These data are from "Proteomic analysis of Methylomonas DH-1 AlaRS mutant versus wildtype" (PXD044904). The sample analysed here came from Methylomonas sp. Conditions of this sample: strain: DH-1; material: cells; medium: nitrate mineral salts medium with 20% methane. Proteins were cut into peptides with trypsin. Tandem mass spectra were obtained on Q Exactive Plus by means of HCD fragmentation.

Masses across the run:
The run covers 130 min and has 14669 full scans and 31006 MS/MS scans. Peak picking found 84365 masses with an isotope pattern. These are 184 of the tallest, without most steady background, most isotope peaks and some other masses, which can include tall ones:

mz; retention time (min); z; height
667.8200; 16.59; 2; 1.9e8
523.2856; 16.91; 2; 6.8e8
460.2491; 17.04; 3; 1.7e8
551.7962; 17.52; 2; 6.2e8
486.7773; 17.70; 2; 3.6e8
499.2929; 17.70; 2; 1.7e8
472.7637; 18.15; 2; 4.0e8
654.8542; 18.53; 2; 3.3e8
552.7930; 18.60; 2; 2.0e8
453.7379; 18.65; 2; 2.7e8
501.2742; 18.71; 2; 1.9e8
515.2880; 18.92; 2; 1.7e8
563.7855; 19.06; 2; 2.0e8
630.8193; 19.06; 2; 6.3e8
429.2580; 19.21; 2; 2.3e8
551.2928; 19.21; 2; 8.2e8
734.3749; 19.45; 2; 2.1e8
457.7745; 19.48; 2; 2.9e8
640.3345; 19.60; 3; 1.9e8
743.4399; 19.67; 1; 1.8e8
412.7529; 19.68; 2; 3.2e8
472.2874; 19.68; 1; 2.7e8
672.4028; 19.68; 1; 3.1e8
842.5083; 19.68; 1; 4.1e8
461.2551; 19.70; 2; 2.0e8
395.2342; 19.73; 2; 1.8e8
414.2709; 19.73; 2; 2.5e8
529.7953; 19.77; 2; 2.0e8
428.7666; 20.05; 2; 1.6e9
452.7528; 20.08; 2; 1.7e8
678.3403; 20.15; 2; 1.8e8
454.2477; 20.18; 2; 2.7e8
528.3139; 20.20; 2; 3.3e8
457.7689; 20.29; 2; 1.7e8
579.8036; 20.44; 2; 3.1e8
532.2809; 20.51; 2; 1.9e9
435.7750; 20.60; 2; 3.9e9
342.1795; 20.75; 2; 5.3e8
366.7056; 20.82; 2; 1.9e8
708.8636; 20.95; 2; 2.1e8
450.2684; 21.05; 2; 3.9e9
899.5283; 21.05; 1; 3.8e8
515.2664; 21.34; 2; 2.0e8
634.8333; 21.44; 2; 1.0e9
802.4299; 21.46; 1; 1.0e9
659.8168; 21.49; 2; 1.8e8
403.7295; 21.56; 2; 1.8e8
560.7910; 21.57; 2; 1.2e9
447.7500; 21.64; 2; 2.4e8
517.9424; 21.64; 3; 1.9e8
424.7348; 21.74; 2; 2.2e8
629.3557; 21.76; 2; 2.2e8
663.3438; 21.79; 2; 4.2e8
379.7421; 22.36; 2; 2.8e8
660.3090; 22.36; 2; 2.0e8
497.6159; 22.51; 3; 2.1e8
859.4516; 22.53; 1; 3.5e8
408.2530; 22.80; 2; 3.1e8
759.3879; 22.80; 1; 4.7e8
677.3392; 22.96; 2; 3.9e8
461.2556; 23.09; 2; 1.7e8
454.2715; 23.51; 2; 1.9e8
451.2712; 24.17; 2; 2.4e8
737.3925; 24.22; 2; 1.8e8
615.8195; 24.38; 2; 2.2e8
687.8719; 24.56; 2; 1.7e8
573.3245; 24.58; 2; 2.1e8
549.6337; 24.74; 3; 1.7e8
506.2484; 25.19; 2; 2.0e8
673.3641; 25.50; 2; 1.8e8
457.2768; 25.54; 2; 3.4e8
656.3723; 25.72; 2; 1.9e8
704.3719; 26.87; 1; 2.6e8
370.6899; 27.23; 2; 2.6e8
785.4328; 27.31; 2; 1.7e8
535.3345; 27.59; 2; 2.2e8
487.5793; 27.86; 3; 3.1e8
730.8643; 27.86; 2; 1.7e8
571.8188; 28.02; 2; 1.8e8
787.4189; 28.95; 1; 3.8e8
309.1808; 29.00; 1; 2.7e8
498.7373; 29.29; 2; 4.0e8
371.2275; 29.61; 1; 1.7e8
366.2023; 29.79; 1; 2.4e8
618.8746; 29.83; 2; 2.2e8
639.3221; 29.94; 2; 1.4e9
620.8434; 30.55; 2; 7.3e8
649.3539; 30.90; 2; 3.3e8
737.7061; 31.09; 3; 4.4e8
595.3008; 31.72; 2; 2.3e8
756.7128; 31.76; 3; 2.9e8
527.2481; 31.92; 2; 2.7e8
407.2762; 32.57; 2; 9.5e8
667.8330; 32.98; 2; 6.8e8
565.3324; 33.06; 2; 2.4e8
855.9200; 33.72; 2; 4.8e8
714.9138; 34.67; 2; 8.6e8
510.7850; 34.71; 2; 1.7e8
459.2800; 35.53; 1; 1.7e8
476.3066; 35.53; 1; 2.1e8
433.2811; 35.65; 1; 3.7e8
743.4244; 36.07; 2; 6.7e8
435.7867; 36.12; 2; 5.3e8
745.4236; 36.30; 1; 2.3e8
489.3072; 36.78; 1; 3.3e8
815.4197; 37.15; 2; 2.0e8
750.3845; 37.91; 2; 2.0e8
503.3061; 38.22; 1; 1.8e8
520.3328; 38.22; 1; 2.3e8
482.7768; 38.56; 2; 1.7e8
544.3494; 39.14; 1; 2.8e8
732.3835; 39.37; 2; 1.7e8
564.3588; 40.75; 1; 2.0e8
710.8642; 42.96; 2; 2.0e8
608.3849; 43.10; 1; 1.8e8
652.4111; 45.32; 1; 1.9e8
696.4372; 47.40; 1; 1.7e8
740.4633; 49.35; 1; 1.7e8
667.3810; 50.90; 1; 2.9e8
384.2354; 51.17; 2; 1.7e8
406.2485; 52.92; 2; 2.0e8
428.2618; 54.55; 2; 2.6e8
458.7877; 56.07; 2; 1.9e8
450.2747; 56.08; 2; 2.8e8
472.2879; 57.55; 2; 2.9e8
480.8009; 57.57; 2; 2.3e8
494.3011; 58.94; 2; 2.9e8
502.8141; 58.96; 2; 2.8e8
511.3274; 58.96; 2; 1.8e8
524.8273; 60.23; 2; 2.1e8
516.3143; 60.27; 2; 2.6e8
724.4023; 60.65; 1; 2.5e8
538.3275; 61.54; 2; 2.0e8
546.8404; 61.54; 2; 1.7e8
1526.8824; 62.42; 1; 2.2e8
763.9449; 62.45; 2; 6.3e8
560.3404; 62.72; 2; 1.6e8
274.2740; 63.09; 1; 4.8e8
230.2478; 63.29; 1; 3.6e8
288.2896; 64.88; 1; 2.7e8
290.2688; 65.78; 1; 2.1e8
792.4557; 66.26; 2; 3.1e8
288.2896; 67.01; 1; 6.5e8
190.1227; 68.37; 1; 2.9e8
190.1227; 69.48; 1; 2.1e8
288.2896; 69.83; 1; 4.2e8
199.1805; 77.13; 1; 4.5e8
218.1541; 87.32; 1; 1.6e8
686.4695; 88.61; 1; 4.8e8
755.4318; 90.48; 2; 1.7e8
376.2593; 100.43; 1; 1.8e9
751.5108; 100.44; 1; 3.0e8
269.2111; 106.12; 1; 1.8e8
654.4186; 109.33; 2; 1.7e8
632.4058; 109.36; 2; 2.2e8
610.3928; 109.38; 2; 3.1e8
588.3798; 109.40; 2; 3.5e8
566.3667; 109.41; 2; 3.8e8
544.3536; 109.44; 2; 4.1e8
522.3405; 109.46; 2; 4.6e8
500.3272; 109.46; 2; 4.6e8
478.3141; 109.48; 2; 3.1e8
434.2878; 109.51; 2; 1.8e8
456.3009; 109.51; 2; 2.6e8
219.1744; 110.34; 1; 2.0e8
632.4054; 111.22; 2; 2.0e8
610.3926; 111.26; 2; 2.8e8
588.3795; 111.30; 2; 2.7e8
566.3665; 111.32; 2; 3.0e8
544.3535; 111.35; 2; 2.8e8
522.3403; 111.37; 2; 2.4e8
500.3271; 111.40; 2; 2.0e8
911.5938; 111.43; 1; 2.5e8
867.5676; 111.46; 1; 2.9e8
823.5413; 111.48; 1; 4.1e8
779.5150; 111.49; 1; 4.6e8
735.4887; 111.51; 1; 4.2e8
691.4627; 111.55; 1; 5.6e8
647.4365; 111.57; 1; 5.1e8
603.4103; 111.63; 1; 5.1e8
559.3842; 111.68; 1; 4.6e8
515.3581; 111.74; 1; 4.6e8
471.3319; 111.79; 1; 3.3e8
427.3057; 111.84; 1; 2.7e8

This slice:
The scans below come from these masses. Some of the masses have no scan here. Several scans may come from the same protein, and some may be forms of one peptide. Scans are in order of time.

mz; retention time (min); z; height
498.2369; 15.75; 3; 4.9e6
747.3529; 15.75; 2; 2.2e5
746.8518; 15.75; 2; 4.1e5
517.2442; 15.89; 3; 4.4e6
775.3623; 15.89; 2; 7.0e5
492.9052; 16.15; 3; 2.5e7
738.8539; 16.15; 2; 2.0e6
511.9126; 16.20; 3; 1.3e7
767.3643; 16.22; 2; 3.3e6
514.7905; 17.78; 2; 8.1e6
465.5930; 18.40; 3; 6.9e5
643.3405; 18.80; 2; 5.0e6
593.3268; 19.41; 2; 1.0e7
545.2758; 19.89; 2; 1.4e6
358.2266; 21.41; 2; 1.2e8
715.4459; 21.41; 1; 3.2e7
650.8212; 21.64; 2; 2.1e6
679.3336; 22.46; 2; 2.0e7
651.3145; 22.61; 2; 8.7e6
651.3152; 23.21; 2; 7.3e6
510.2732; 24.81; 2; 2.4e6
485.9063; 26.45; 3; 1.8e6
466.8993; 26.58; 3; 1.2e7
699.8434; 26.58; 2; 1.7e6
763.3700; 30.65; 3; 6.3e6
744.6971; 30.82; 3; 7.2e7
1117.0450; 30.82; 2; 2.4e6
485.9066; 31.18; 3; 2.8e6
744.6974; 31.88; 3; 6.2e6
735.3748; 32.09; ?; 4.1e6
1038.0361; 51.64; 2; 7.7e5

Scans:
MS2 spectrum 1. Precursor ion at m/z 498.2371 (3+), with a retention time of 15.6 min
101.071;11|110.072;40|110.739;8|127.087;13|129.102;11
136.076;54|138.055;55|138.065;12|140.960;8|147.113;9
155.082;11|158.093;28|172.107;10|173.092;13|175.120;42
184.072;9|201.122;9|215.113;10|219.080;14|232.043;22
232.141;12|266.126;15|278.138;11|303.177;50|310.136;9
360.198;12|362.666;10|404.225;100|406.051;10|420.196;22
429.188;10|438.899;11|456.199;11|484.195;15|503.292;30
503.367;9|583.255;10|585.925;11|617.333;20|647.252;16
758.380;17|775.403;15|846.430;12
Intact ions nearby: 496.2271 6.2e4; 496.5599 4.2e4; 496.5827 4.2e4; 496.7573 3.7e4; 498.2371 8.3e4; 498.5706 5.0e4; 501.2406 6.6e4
Fragment assignments: immonium H 110.07, immonium Y 136.08, b2-CH4SO 155.08, y1-NH3 158.09, internal TA 173.09, y1 175.12, internal VT 201.12, y2-NH3 215.11, b2 219.08, y2 232.14, internal AGH 266.13, y3 303.18, y4 404.23, b5-CH4SO 420.20, internal AGHY 429.19, a5 456.20, b5 484.20, y5 503.29, y6 617.33, b6 647.25, y8-NH3 758.38, y8 775.40, y9 846.43
ID: AM(ox)AGHYASANVTAGR, 0.99

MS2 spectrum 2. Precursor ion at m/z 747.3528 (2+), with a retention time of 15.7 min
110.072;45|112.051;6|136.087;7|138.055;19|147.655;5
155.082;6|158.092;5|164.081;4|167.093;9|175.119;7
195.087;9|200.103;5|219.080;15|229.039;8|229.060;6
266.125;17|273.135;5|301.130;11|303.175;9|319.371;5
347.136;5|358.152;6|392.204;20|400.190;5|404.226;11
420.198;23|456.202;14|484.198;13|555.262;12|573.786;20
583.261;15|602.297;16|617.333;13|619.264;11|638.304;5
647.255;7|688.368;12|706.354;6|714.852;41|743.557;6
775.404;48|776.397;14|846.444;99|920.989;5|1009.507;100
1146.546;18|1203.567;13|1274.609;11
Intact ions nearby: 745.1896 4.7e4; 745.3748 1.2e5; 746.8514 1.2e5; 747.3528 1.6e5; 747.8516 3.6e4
Fragment assignments: immonium H 110.07, b2-CH4SO 155.08, y1-NH3 158.09, internal GH-CO 167.09, y1 175.12, internal GH 195.09, b2 219.08, internal AGH 266.13, internal HY-CO 273.14, internal HY 301.13, y3 303.18, b4 347.14, internal GHY 358.15, y4 404.23, b5-CH4SO 420.20, a5 456.20, b5 484.20, y11^2 573.79, b6-CH4SO 583.26, y12^2 602.30, y6 617.33, a6 619.26, b6 647.26, y7 688.37, prec-CH4SO^2 714.85, y8 775.40, y9 846.44, y10 1009.51, y11 1146.55, y12 1203.57, y13 1274.61
ID: AM(ox)AGHYASANVTAGR picked at isotope +1, 0.99

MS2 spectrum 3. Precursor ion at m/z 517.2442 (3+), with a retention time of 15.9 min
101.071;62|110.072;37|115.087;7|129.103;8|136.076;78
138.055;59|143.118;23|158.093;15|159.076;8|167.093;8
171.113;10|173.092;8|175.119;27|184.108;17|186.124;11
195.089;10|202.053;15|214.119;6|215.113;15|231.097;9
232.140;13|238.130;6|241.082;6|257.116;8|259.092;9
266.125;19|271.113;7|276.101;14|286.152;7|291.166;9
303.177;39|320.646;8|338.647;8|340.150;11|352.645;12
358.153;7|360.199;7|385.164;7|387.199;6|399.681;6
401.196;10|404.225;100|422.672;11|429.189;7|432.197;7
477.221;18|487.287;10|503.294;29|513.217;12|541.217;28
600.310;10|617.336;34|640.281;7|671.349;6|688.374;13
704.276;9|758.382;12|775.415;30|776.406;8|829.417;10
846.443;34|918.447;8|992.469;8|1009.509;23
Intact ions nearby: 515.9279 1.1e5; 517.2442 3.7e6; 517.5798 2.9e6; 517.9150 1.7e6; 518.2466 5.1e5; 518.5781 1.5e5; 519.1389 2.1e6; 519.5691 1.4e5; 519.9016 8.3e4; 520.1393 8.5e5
Against scan 1, this peptide measures about 57.02 Da heavier. Recurring here: that scan's y1, y2, y3, y4, y5, y6 and y9. Shifted by that mass: that scan's b2 to 276.10, b5 to 541.22, b6 to 704.28.
Fragment assignments: a1 101.07, immonium H 110.07, immonium Y 136.08, y1-NH3 158.09, internal AS 159.08, internal GH-CO 167.09, internal TA 173.09, y1 175.12, internal NV-CO 186.12, internal GH 195.09, internal NV 214.12, y2-NH3 215.11, y2 232.14, internal AGH 266.13, b5^2 271.11, b2 276.10, y3-NH3 286.15, y3 303.18, b6^2 352.65, internal GHY 358.15, y4-NH3 387.20, y4 404.23, b8-H2O^2 422.67, internal AGHY 429.19, b5-CH4SO 477.22, y5 503.29, b5 541.22, y6-NH3 600.31, y6 617.34, b6-CH4SO 640.28, y7-NH3 671.35, y7 688.37, b6 704.28, y8-NH3 758.38, y9-NH3 829.42, y9 846.44, y10 1009.51
ID: (cam)-AM(ox)AGHYASANVTAGR, 0.90

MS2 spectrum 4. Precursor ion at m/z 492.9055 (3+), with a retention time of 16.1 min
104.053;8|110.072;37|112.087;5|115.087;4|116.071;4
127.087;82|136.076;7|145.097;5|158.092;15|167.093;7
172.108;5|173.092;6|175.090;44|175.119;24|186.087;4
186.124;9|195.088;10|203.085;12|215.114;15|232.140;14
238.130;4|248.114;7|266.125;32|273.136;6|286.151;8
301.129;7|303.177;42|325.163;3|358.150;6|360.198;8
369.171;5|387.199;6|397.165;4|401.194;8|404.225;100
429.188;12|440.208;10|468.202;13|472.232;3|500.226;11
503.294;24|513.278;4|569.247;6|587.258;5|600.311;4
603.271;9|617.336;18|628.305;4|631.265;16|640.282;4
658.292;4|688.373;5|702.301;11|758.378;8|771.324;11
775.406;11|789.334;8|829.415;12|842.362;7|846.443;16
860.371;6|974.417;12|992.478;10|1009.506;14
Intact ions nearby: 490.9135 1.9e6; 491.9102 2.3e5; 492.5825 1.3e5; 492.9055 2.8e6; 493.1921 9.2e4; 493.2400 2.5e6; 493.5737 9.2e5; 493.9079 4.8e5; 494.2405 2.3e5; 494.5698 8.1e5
Relative to scan 1, this peptide measures about 15.99 Da lighter. The peaks in common include that scan's y1, y2, y3, y4, y5, y6, y8 and y9. Shifted by that mass: that scan's b2 to 203.09, b5 to 468.20, b6 to 631.27.
Fragment assignments: immonium M 104.05, immonium H 110.07, immonium R-NH3 112.09, immonium Y 136.08, internal TA-CO 145.10, y1-NH3 158.09, internal GH-CO 167.09, internal TA 173.09, a2 175.09, y1 175.12, internal AN 186.09, internal GH 195.09, b2 203.09, y2-NH3 215.11, y2 232.14, internal AGH 266.13, internal HY-CO 273.14, y3-NH3 286.15, internal HY 301.13, y3 303.18, internal GHY 358.15, y4-NH3 387.20, internal MAGH 397.17, y4 404.23, internal AGHY 429.19, a5 440.21, b5 468.20, y5 503.29, y6-NH3 600.31, a6 603.27, y6 617.34, b6 631.27, y7 688.37, b7 702.30, y8-NH3 758.38, b8-H2O 771.32, y8 775.41, b8 789.33, y9-NH3 829.42, b9-H2O 842.36, y9 846.44, b9 860.37, b10 974.42, y10-NH3 992.48, y10 1009.51
ID: AMAGHYASANVTAGR, 0.99

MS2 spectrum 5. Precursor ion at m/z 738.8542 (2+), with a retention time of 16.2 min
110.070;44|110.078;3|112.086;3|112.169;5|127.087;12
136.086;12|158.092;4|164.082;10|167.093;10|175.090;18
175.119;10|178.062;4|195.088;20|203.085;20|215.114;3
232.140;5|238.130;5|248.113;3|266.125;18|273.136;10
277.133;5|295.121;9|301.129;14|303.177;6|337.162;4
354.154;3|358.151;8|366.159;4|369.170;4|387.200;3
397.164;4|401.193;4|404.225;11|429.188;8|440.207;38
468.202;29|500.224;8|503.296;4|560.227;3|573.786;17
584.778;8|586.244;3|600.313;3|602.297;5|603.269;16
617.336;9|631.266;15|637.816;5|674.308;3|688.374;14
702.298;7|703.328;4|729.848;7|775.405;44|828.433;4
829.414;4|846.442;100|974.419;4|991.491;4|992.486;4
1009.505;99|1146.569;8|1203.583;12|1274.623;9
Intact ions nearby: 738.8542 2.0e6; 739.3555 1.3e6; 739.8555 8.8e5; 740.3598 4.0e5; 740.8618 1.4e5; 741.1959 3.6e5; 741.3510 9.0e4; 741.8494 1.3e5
The same neutral mass as scan 4, at another charge and at about the same time. Shared peaks include scan 4's y3, y4, y5, y6, y7, y8, y9 and y10.
Fragment assignments: immonium H 110.07, immonium R-NH3 112.09, y1-NH3 158.09, internal GH-CO 167.09, a2 175.09, y1 175.12, internal GH 195.09, b2 203.09, y2-NH3 215.11, y2 232.14, internal AGH 266.13, internal HY-CO 273.14, internal HY 301.13, y3 303.18, internal GHY 358.15, y4-NH3 387.20, internal MAGH 397.16, y4 404.23, internal AGHY 429.19, a5 440.21, b5 468.20, y5 503.30, y11^2 573.79, y6-NH3 600.31, y12^2 602.30, a6 603.27, y6 617.34, b6 631.27, y13^2 637.82, a7 674.31, y7 688.37, b7 702.30, prec-H2O^2 729.85, y8 775.41, y9-H2O 828.43, y9-NH3 829.41, y9 846.44, b10 974.42, y10-H2O 991.49, y10-NH3 992.49, y10 1009.51, y11 1146.57, y12 1203.58, y13 1274.62
ID: AMAGHYASANVTAGR, 0.99

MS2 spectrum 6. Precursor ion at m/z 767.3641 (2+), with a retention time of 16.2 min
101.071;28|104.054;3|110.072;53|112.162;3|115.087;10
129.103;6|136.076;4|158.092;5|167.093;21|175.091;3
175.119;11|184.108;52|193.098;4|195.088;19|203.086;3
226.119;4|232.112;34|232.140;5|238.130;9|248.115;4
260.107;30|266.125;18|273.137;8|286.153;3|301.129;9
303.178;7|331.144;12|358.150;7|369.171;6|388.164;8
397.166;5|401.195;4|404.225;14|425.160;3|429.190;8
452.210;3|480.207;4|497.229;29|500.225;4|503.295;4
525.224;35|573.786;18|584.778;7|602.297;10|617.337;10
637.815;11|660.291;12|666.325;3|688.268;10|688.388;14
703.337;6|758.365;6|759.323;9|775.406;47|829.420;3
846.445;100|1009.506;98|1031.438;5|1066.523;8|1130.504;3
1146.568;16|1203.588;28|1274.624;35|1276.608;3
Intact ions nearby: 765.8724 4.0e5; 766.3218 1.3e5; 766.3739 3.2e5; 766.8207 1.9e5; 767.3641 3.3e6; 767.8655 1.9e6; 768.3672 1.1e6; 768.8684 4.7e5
Against scan 4, this peptide measures about 57.02 Da heavier. Shared peaks include that scan's y2, y3, y4, y5, y6, y8, y9 and y10. Shifted by that mass: that scan's b2 to 260.11, b5 to 525.22, b7 to 759.32, b10 to 1031.44.
Fragment assignments: a1 101.07, immonium M 104.05, immonium H 110.07, immonium Y 136.08, y1-NH3 158.09, internal GH-CO 167.09, internal MA-CO 175.09, y1 175.12, internal GH 195.09, internal MA 203.09, a2 232.11, y2 232.14, b2 260.11, internal AGH 266.13, internal HY-CO 273.14, y3-NH3 286.15, internal HY 301.13, y3 303.18, b3 331.14, internal GHY 358.15, b4 388.16, internal MAGH 397.17, y4 404.23, internal AGHY 429.19, a5 497.23, y5 503.30, b5 525.22, y11^2 573.79, y12^2 602.30, y6 617.34, y13^2 637.82, y14^2 703.34, prec-H2O^2 758.37, b7 759.32, y8 775.41, y9-NH3 829.42, y9 846.45, y10 1009.51, b10 1031.44, b11 1130.50, y11 1146.57, y12 1203.59, y13 1274.62
ID: (cam)-AMAGHYASANVTAGR, 0.90

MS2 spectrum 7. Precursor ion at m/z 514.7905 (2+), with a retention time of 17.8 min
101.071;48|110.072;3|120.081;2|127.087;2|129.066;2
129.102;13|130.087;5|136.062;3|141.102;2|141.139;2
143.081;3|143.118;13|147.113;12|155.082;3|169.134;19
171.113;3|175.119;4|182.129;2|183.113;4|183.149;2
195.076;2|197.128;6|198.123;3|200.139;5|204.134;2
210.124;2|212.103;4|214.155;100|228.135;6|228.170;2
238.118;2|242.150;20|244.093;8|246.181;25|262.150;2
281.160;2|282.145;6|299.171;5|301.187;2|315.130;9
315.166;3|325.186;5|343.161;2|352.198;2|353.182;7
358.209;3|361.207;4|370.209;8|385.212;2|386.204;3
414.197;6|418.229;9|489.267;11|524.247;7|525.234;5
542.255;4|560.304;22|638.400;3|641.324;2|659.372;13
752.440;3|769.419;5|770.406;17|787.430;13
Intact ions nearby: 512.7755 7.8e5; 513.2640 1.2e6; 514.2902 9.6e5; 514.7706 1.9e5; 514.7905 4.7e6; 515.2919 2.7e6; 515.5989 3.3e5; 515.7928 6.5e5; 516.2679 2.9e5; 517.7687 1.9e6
Fragment assignments: a1 101.07, b1 129.07, y1-H2O 129.10, y1-NH3 130.09, internal AA 143.08, internal VA-CO 143.12, y1 147.11, internal VA 171.11, internal QV-CO 200.14, a2 214.16, internal QV 228.14, y2-H2O 228.17, b2 242.15, internal AGD 244.09, y2 246.18, internal QVA 299.17, internal AAGD 315.13, internal AGDV 343.16, b3-H2O 352.20, b3-NH3 353.18, y3 361.21, b3 370.21, y8-H2O^2 385.21, y4 418.23, y5 489.27, y6 560.30, y7 659.37, y8-H2O 769.42, y8-NH3 770.41, y8 787.43
ID: (cam)-AIQVAAGDVK, 0.65 / another sequence or form, 0.35

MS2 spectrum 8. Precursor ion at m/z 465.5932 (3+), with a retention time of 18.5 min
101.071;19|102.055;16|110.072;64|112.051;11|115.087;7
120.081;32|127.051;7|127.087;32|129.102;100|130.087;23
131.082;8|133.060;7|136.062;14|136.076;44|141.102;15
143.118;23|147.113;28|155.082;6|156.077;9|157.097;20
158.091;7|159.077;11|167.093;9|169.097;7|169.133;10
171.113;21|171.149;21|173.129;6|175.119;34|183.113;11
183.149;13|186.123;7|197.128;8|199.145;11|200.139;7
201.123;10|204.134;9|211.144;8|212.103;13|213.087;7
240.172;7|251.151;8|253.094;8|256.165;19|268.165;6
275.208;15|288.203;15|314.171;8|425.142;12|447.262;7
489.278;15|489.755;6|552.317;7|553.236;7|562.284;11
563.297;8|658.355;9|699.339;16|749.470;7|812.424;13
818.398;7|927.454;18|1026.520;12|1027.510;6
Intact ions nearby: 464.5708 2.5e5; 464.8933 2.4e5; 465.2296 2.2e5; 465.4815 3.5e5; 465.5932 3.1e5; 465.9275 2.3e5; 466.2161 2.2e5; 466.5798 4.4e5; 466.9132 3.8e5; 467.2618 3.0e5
Fragment assignments: immonium H 110.07, y1-H2O 129.10, y1-NH3 130.09, a2 143.12, y1 147.11, b2 171.11, internal GVV 256.17, y2 275.21, internal VVD 314.17, internal HDGD 425.14, y4 447.26, y5 562.28, y10^2 563.30, y6 699.34, y7 812.42, y8 927.45, y9 1026.52
ID: IGVVVDIHDGDKK, 0.99

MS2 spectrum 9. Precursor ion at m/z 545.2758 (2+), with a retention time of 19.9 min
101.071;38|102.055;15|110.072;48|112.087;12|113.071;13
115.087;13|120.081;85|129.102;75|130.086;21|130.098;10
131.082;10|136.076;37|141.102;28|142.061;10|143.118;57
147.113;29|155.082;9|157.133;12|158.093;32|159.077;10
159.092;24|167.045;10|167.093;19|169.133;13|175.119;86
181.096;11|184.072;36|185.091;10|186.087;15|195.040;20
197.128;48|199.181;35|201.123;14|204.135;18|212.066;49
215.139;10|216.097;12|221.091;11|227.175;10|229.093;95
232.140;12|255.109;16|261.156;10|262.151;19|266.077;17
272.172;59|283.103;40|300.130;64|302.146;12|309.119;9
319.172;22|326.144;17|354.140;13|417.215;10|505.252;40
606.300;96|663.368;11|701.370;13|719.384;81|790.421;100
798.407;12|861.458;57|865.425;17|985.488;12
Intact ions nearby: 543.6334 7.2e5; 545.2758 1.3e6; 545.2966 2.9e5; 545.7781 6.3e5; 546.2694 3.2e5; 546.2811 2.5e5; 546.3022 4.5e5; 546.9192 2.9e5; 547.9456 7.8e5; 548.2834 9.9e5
Fragment assignments: immonium R-NH3 112.09, y1-NH3 158.09, immonium W 159.09, y1 175.12, internal NA 186.09, internal LT-H2O 197.13, b2-NH3 212.07, internal LT 215.14, b2 229.09, y2 232.14, b3-NH3 283.10, b3 300.13, y3-NH3 302.15, y3 319.17, b4-NH3 354.14, y4 505.25, y5 606.30, y6-H2O 701.37, y6 719.38, y7 790.42, y8 861.46
ID: NNAALTWSGR, 0.99

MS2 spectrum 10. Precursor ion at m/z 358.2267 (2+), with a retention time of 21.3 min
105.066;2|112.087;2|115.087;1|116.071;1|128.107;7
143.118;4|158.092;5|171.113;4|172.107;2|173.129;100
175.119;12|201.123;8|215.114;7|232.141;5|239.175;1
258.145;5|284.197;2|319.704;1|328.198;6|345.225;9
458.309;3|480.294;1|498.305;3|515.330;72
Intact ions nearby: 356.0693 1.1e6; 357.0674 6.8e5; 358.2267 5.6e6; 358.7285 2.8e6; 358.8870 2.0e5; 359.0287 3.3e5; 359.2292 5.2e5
Fragment assignments: immonium R-NH3 112.09, internal IG-CO 143.12, y1-NH3 158.09, internal IG 171.11, a2 173.13, y1 175.12, b2 201.12, y2-NH3 215.11, y2 232.14, b3 258.15, internal IGL 284.20, y3-NH3 328.20, y3 345.23, y4 458.31, y5-NH3 498.31, y5 515.33
ID: SIGLIGR, 0.99

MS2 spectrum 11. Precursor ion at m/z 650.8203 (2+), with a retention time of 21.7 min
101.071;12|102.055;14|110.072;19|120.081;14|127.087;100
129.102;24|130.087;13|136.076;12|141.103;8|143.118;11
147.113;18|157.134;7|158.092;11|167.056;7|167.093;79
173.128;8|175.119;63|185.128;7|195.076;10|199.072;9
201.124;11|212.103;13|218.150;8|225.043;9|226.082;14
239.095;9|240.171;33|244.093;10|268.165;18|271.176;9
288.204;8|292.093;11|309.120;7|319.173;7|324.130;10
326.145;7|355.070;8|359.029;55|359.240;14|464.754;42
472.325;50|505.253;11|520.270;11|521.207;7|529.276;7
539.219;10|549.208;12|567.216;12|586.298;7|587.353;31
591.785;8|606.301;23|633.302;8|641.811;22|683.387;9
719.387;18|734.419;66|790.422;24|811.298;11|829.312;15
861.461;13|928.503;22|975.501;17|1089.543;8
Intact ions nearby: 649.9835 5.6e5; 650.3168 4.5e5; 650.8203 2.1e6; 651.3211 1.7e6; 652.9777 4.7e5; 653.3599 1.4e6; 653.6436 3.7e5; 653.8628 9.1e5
Compared with scan 9, the neutral mass is about 211.09 Da heavier. Shared peaks include that scan's y1, y3, y4, y5, y6, y7 and y8.
Fragment assignments: y1-NH3 158.09, y1 175.12, b2-NH3 195.08, b2 212.10, b3-NH3 309.12, y3 319.17, b3 326.15, y4 505.25, y5 606.30, y6 719.39, y7 790.42, y8 861.46, y9 975.50, y10 1089.54
ID: NPNNAALTWSGR, 0.99

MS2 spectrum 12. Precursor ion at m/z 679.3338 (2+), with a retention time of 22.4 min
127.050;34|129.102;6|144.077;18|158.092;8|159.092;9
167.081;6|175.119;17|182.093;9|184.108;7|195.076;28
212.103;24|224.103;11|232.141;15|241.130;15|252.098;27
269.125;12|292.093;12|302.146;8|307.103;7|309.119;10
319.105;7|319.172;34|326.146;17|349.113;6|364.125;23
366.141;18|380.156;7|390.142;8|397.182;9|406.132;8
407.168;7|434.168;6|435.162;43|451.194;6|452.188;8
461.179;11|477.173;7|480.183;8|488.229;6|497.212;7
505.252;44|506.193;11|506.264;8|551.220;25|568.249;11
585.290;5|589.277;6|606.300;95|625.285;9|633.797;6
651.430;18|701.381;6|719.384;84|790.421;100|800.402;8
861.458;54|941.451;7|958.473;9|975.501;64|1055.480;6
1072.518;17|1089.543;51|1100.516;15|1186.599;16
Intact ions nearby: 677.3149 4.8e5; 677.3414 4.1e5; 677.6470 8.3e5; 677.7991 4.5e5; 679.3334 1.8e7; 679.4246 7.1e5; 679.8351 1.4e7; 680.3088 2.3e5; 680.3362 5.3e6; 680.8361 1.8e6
Compared with scan 11, the neutral mass is about 57.03 Da heavier. Shared peaks include that scan's y3, y4, y5, y6, y7, y8, y9 and y10. Shifted by that mass: scan 11's b2 to 269.13.
Fragment assignments: a1 144.08, y1-NH3 158.09, immonium W 159.09, y1 175.12, internal PN-CO 184.11, internal PN 212.10, y2 232.14, a2 241.13, b2-NH3 252.10, b2 269.13, y3-NH3 302.15, y3 319.17, internal PNN 326.15, b3-NH3 366.14, internal PNNA 397.18, b4-NH3 480.18, y4-NH3 488.23, b4 497.21, y4 505.25, b5-NH3 551.22, b5 568.25, y11-NH3^2 585.29, y5-NH3 589.28, y5 606.30, y6 719.38, y7 790.42, y8 861.46, y9-NH3 958.47, y9 975.50, y10-NH3 1072.52, y10 1089.54, y11 1186.60
ID: (cam)-NPNNAALTWSGR, 0.50 / another sequence or form, 0.50

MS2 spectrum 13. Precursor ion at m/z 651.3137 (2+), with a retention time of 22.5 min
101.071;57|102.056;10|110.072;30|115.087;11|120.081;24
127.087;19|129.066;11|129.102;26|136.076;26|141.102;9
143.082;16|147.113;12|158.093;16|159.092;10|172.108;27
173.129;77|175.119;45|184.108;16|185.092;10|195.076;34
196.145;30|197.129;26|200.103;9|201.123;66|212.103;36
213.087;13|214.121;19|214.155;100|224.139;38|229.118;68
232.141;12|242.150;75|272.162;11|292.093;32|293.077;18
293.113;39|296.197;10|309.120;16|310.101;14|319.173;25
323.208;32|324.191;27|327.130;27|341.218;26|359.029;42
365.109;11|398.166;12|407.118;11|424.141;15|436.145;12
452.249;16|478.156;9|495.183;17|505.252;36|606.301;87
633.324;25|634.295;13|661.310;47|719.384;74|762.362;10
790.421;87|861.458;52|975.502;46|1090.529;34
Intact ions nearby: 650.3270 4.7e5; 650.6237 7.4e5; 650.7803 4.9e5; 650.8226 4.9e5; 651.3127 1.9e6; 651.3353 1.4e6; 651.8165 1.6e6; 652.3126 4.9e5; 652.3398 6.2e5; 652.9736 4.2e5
Compared with scan 11, this peptide measures about 0.99 Da heavier. Shared peaks include scan 11's y1, y3, y4, y5, y6, y7, y8 and y9. Shifted by that mass: that scan's b3 to 327.13, y10 to 1090.53.
Fragment assignments: y1-NH3 158.09, immonium W 159.09, y1 175.12, a2 184.11, b2-NH3 195.08, b2 212.10, y2 232.14, b3-H2O 309.12, b3-NH3 310.10, y3 319.17, b3 327.13, internal PN(deam)NA 398.17, b5-NH3 495.18, y4 505.25, y5 606.30, y6 719.38, y7 790.42, y8 861.46, y9 975.50, y10 1090.53
ID: NPN(deam)NAALTWSGR, 0.98

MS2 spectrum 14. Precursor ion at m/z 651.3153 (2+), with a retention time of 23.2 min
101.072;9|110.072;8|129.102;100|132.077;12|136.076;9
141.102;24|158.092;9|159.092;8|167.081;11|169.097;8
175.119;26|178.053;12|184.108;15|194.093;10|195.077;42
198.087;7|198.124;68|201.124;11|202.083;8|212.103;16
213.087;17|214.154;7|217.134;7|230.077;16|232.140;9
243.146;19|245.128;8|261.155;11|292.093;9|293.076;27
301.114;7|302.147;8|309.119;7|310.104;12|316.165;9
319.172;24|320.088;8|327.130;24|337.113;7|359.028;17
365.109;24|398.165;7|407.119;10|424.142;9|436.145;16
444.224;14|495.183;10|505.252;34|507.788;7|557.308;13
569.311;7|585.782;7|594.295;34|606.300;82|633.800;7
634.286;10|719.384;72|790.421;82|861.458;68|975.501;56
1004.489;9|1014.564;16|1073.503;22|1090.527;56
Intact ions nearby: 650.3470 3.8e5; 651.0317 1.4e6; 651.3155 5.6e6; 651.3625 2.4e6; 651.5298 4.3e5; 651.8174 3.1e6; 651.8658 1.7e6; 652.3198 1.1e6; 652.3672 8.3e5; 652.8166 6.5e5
The same precursor as scan 13. Recurring here: scan 13's y3, y4, y5, y6, y7, y8, y9 and y10.
Fragment assignments: y1-NH3 158.09, immonium W 159.09, y1 175.12, a2 184.11, b2-H2O 194.09, b2-NH3 195.08, internal N(deam)N-CO 202.08, b2 212.10, internal PN(deam) 213.09, internal N(deam)N 230.08, y2 232.14, internal N(deam)NA 301.11, y3-NH3 302.15, b3-H2O 309.12, b3-NH3 310.10, y3 319.17, b3 327.13, internal PN(deam)NA 398.17, b4-NH3 424.14, b5-NH3 495.18, y4 505.25, y11-NH3^2 585.78, y11^2 594.30, y5 606.30, y6 719.38, y7 790.42, y8 861.46, y9 975.50, y10-NH3 1073.50, y10 1090.53
ID: NPN(deam)NAALTWSGR, 0.99

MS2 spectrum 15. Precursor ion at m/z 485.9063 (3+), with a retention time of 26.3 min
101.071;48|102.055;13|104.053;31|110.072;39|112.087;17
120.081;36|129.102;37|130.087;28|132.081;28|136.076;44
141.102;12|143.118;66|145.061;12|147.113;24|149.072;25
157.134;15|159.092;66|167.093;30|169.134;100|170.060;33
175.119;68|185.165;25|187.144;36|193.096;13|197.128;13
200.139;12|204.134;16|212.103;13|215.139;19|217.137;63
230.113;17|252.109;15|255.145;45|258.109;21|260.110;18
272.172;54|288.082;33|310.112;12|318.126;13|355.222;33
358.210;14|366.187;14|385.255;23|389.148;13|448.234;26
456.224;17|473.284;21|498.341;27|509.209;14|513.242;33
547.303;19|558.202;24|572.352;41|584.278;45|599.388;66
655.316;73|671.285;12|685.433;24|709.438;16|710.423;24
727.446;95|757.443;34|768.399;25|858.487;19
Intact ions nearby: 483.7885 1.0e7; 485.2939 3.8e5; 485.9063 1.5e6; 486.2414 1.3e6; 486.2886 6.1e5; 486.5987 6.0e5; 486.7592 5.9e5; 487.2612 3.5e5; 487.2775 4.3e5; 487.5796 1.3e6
Fragment assignments: immonium Q 101.07, immonium E 102.06, immonium M 104.05, immonium H 110.07, y1-H2O 129.10, y1-NH3 130.09, y1 147.11, immonium W 159.09, b2 318.13, internal MQE 389.15, y3 456.22, y4 513.24, b4-NH3 558.20, y5 584.28, y6 655.32, b5-NH3 671.29, y7 768.40
ID: WMQELLAAGH(cam)DK, 0.60 / WMQELLAAGHD(cam)K, 0.15 / another sequence or form, 0.25
The site of the modification is ambiguous.

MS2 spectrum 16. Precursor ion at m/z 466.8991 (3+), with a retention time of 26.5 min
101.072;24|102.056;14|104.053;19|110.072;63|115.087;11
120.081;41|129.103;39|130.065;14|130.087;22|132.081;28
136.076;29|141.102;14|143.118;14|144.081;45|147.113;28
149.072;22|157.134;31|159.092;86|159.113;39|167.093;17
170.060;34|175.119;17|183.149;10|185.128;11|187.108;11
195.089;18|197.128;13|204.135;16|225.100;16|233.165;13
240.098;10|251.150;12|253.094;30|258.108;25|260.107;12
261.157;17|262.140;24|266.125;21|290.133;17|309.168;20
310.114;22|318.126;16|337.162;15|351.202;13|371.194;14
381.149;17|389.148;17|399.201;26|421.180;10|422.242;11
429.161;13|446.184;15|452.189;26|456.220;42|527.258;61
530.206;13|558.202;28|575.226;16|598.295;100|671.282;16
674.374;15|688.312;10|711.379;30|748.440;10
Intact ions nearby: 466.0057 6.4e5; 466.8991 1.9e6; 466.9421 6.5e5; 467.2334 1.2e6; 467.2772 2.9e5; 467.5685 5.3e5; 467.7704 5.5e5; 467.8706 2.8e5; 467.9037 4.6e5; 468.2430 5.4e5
Fragment assignments: immonium Q 101.07, immonium E 102.06, immonium M 104.05, immonium H 110.07, y1-H2O 129.10, y1-NH3 130.09, y1 147.11, internal LA-CO 157.13, immonium W 159.09, internal GH-CO 167.09, internal LA 185.13, internal GH 195.09, internal HD-CO 225.10, internal QE-H2O 240.10, internal HD 253.09, internal QE 258.11, internal MQ 260.11, y2 262.14, internal AGH 266.13, a2 290.13, internal GHD 310.11, b2 318.13, internal AAGH 337.16, internal QEL 371.19, internal AGHD 381.15, internal MQE 389.15, y3 399.20, b3-NH3 429.16, b3 446.18, y4 456.22, y5 527.26, b4-NH3 558.20, b4 575.23, y6 598.30, b5-NH3 671.28, b5 688.31, y7 711.38
ID: WMQELLAAGHDK, 0.99

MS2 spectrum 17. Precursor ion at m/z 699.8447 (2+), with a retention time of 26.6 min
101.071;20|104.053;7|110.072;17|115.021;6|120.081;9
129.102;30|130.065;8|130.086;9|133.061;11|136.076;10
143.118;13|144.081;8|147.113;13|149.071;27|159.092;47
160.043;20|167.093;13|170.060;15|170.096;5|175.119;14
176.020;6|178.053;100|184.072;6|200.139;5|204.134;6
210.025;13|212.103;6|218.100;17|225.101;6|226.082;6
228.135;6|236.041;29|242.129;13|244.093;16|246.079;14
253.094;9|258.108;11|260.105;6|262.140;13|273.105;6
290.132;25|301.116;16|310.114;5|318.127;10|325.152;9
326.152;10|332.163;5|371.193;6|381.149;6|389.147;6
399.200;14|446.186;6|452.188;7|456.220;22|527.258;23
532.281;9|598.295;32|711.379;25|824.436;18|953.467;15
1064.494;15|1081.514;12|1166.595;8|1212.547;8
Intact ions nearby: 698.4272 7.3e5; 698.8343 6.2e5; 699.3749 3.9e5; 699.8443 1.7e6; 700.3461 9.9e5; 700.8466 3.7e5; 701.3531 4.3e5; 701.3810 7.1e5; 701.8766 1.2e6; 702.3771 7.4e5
The same neutral mass as scan 16, in a different charge state and at about the same time. The peaks in common include that scan's b3, y1, y2, y3, y4, y5, y6 and y7.
Fragment assignments: immonium Q 101.07, immonium M 104.05, immonium H 110.07, y1-H2O 129.10, y1-NH3 130.09, y1 147.11, immonium W 159.09, y2 262.14, a2 290.13, internal GHD 310.11, b2 318.13, internal QEL 371.19, internal AGHD 381.15, internal MQE 389.15, y3 399.20, b3 446.19, y4 456.22, y5 527.26, y10-H2O^2 532.28, y6 598.30, y7 711.38
ID: WMQELLAAGHDK, 0.99

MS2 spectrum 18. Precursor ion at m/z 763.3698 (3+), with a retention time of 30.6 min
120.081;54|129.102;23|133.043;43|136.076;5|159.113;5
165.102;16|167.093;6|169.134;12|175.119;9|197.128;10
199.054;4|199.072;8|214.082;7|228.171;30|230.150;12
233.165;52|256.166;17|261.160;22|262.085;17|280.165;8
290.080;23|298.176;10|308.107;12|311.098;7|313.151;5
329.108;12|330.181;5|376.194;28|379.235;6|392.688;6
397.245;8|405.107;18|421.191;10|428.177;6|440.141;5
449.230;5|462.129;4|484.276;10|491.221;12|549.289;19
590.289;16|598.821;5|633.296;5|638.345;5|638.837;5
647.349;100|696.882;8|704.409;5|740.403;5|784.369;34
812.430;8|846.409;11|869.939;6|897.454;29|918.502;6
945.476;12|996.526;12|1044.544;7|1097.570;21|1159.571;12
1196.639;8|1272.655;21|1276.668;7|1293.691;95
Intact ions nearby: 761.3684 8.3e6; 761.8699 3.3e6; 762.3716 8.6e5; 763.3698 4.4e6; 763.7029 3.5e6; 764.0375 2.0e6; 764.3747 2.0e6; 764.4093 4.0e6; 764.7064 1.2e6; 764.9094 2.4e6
Fragment assignments: immonium F 120.08, immonium C(cam) 133.04, internal VP-CO 169.13, y1 175.12, internal VP 197.13, a2 233.17, b2 261.16, internal C(cam)E-CO 262.09, internal PVT-H2O 280.17, internal C(cam)E 290.08, internal PVT 298.18, internal FC(cam) 308.11, y3 376.19, y6^2 392.69, internal VPVT 397.25, internal C(cam)ED 405.11, b3 421.19, y7^2 449.23, internal C(cam)EDG 462.13, y4 491.22, y9^2 549.29, y5 590.29, y10^2 598.82, y11-H2O^2 638.35, y11-NH3^2 638.84, y11^2 647.35, y12^2 696.88, internal PVTVLH(cam) 704.41, y13^2 740.40, y6 784.37, y15^2 812.43, y16^2 869.94, y7 897.45, y8 996.53, y9 1097.57, y10 1196.64, y11-NH3 1276.67, y11 1293.69
ID: IFC(cam)EDGSSVPVTVLH(cam)VDSNR, 0.90

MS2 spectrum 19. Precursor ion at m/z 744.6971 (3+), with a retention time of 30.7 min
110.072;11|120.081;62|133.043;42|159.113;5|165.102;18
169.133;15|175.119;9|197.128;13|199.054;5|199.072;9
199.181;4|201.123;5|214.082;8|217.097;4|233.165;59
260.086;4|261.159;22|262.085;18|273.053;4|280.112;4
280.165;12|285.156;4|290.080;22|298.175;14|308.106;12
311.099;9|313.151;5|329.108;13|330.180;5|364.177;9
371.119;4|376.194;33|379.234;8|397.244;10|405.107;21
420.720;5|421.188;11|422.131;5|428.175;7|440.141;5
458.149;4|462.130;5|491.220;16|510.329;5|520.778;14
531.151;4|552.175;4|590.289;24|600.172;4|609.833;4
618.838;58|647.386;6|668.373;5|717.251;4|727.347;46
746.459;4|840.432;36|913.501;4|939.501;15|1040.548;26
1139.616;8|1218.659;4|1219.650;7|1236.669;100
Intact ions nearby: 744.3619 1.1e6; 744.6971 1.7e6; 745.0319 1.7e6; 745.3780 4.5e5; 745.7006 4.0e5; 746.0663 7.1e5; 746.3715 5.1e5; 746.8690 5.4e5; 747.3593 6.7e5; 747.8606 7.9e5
Fragment assignments: immonium H 110.07, immonium F 120.08, immonium C(cam) 133.04, internal VP-CO 169.13, y1 175.12, internal VP 197.13, internal VT 201.12, a2 233.17, internal DGS 260.09, b2 261.16, internal C(cam)E-CO 262.09, internal FC(cam)-CO 280.11, internal PVT-H2O 280.17, internal C(cam)E 290.08, internal PVT 298.18, internal FC(cam) 308.11, y6^2 364.18, y3 376.19, internal VPVT 397.24, internal C(cam)ED 405.11, y7^2 420.72, b3 421.19, internal C(cam)EDG 462.13, y4 491.22, internal PVTVL 510.33, y9^2 520.78, internal FC(cam)ED 552.18, y5 590.29, y11-H2O^2 609.83, y11^2 618.84, internal PVTVLH 647.39, y12^2 668.37, y6 727.35, y7 840.43, y8 939.50, y9 1040.55, y10 1139.62, y11-H2O 1218.66, y11-NH3 1219.65, y11 1236.67
ID: IFC(cam)EDGSSVPVTVLHVDSNR picked at isotope +1, 0.99

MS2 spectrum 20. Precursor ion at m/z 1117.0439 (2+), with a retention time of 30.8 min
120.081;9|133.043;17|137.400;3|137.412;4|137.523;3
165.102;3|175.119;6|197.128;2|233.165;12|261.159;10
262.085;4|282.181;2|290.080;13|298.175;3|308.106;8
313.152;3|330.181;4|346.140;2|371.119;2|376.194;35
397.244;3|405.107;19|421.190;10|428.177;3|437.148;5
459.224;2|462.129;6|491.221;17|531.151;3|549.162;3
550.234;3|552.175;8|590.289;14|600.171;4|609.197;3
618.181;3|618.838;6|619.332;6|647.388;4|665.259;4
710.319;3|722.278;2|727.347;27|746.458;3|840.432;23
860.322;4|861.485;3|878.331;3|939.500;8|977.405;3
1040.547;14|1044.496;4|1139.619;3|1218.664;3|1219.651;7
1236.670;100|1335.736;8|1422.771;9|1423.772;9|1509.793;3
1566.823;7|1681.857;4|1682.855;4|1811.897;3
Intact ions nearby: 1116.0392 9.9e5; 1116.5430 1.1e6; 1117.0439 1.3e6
Fragment assignments: immonium F 120.08, immonium C(cam) 133.04, y1 175.12, internal VP 197.13, a2 233.17, b2 261.16, internal C(cam)E-CO 262.09, internal C(cam)E 290.08, internal PVT 298.18, internal FC(cam) 308.11, y3 376.19, internal VPVT 397.24, internal C(cam)ED 405.11, b3 421.19, internal FC(cam)E 437.15, internal C(cam)EDG 462.13, y4 491.22, b4 550.23, internal FC(cam)ED 552.18, y5 590.29, y11^2 618.84, internal PVTVLH 647.39, b5 665.26, y6-NH3 710.32, b6 722.28, y6 727.35, y7 840.43, b8-H2O 878.33, y8 939.50, b9-H2O 977.41, y9 1040.55, y10 1139.62, y11-H2O 1218.66, y11-NH3 1219.65, y11 1236.67, y12 1335.74, y13 1422.77, y13 isotope 1423.77, y14 1509.79, y15 1566.82, y16 1681.86, y16 isotope 1682.86
ID: IFC(cam)EDGSSVPVTVLHVDSNR picked at isotope +2, 0.99

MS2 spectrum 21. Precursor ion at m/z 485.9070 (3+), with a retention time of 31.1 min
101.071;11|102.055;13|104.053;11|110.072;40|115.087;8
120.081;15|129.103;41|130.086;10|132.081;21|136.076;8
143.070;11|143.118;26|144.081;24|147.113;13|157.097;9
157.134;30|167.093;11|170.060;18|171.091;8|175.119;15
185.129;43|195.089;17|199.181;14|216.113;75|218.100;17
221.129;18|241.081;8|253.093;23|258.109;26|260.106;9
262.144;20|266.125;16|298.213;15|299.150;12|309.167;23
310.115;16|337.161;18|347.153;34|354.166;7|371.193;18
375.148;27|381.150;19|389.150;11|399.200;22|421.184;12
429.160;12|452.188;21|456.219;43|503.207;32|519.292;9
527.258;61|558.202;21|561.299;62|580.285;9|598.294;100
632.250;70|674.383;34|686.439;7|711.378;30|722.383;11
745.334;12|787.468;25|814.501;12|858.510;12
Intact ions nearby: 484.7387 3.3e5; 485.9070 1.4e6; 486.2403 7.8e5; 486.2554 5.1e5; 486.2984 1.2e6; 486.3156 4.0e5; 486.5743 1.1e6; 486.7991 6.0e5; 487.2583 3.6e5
Compared with scan 16, this peptide measures about 57.02 Da heavier. Recurring here: that scan's y1, y3, y4, y5, y6 and y7. Shifted by that mass: that scan's b2 to 375.15, b3 to 503.21, b4 to 632.25, b5 to 745.33.
Fragment assignments: immonium Q 101.07, immonium E 102.06, immonium M 104.05, immonium H 110.07, y1-H2O 129.10, y1-NH3 130.09, y1 147.11, internal LA-CO 157.13, internal GH-CO 167.09, internal LA 185.13, internal GH 195.09, a1 216.11, internal HD 253.09, internal QE 258.11, internal MQ 260.11, internal AGH 266.13, internal LLA 298.21, internal GHD 310.12, internal AAGH 337.16, a2 347.15, internal QEL 371.19, b2 375.15, internal AGHD 381.15, internal MQE 389.15, y3 399.20, y4 456.22, b3 503.21, y5 527.26, y6-H2O 580.29, y6 598.29, b4 632.25, y7 711.38, b5 745.33
ID: (cam)-WMQELLAAGHDK, 0.75 / another sequence or form, 0.25

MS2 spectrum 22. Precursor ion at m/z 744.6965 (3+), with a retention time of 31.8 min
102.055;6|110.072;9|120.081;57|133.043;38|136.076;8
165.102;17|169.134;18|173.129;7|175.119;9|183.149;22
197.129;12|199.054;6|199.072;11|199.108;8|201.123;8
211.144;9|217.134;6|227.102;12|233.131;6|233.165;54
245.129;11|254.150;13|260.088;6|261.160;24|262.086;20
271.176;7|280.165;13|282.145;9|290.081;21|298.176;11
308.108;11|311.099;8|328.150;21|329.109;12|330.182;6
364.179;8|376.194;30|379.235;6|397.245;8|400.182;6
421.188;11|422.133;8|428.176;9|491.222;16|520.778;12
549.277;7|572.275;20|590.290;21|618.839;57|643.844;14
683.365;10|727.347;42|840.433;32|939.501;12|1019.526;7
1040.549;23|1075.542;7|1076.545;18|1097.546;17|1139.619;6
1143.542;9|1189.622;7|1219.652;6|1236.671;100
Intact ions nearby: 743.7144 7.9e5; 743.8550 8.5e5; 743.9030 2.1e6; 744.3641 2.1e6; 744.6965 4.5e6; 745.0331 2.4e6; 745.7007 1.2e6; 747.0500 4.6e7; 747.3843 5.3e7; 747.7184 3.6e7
Fragment assignments: immonium E 102.06, immonium H 110.07, immonium F 120.08, immonium C(cam) 133.04, internal VP-CO 169.13, internal VT-CO 173.13, y1 175.12, internal VP 197.13, internal VT 201.12, a2 233.17, internal DGS 260.09, b2 261.16, internal C(cam)E-CO 262.09, internal PVT-H2O 280.17, internal C(cam)E 290.08, internal PVT 298.18, internal FC(cam) 308.11, y6^2 364.18, y3 376.19, internal VPVT 397.25, b3 421.19, y4 491.22, y9^2 520.78, y5-H2O 572.28, y5 590.29, y11^2 618.84, y6 727.35, y7 840.43, y8 939.50, y9 1040.55, y10 1139.62, y11-NH3 1219.65, y11 1236.67
ID: IFC(cam)EDGSSVPVTVLHVDSNR picked at isotope +1, 0.99

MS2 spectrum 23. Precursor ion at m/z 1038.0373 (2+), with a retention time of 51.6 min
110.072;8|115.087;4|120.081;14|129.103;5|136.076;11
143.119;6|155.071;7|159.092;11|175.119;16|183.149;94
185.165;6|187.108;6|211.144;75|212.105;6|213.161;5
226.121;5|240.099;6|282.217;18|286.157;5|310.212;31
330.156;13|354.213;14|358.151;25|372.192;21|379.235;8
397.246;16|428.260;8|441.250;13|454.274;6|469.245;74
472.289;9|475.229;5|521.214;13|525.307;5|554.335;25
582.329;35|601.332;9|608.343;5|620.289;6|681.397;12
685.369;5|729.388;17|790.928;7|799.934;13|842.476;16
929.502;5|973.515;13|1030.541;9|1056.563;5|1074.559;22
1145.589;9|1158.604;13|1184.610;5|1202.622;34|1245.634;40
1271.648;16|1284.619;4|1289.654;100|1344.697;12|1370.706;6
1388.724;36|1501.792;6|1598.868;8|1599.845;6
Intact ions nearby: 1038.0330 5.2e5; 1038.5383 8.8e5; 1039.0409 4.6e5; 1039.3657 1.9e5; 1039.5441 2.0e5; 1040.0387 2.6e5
Fragment assignments: -
ID: no peptide assigned

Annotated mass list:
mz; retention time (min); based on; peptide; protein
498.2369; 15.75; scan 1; AM(ox)AGHYASANVTAGR; rplC
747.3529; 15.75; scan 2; AM(ox)AGHYASANVTAGR picked at isotope +1; rplC
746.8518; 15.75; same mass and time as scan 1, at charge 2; AM(ox)AGHYASANVTAGR; rplC
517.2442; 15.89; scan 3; (cam)-AM(ox)AGHYASANVTAGR; rplC
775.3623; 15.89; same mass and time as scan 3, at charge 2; (cam)-AM(ox)AGHYASANVTAGR; rplC
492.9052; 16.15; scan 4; AMAGHYASANVTAGR; rplC
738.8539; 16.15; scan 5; AMAGHYASANVTAGR; rplC
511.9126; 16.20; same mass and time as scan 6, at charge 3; (cam)-AMAGHYASANVTAGR; rplC
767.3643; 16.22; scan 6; (cam)-AMAGHYASANVTAGR; rplC
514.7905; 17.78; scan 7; (cam)-AIQVAAGDVK (uncertain); rplC, if the peptide is right
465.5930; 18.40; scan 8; IGVVVDIHDGDKK; Histone (A0A291IKJ2)
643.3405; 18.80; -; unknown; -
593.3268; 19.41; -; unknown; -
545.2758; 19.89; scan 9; NNAALTWSGR; Histone (A0A291IKJ2)
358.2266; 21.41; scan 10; SIGLIGR; rplC
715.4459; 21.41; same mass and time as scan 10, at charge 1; SIGLIGR; rplC
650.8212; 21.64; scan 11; NPNNAALTWSGR; Histone (A0A291IKJ2)
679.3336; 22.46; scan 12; (cam)-NPNNAALTWSGR (uncertain); Histone (A0A291IKJ2), if the peptide is right
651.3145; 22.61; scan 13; NPN(deam)NAALTWSGR; Histone (A0A291IKJ2)
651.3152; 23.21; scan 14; NPN(deam)NAALTWSGR; Histone (A0A291IKJ2)
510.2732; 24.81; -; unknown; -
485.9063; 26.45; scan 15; WMQELLAAGH(cam)DK (uncertain); Histone (A0A291IKJ2), if the peptide is right
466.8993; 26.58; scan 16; WMQELLAAGHDK; Histone (A0A291IKJ2)
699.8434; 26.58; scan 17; WMQELLAAGHDK; Histone (A0A291IKJ2)
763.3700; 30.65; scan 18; IFC(cam)EDGSSVPVTVLH(cam)VDSNR; rplC
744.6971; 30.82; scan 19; IFC(cam)EDGSSVPVTVLHVDSNR picked at isotope +1; rplC
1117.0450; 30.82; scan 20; IFC(cam)EDGSSVPVTVLHVDSNR picked at isotope +2; rplC
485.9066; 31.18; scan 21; (cam)-WMQELLAAGHDK (uncertain); Histone (A0A291IKJ2), if the peptide is right
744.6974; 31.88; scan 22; IFC(cam)EDGSSVPVTVLHVDSNR picked at isotope +1; rplC
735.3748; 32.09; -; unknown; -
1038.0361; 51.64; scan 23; unknown; -

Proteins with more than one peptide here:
- Scans 1, 2, 3, 4, 5, 6, 10, 18, 19, 20 and 22: 3 peptides of Large ribosomal subunit protein uL3 (rplC, A0A177P0J0, Methylomonas koyamae). These scans cover residues 2-8, 15-34 and 64-78 of its 216 residues. Scan 7 may belong here too.
- Scans 8, 9, 11, 13, 14, 16 and 17: 4 peptides of Histone (A1356_02275, A0A291IKJ2, Methylomonas koyamae). These scans cover residues 45-57, 71-82 and 88-99 of its 105 residues. Scans 12, 15 and 21 may belong here too.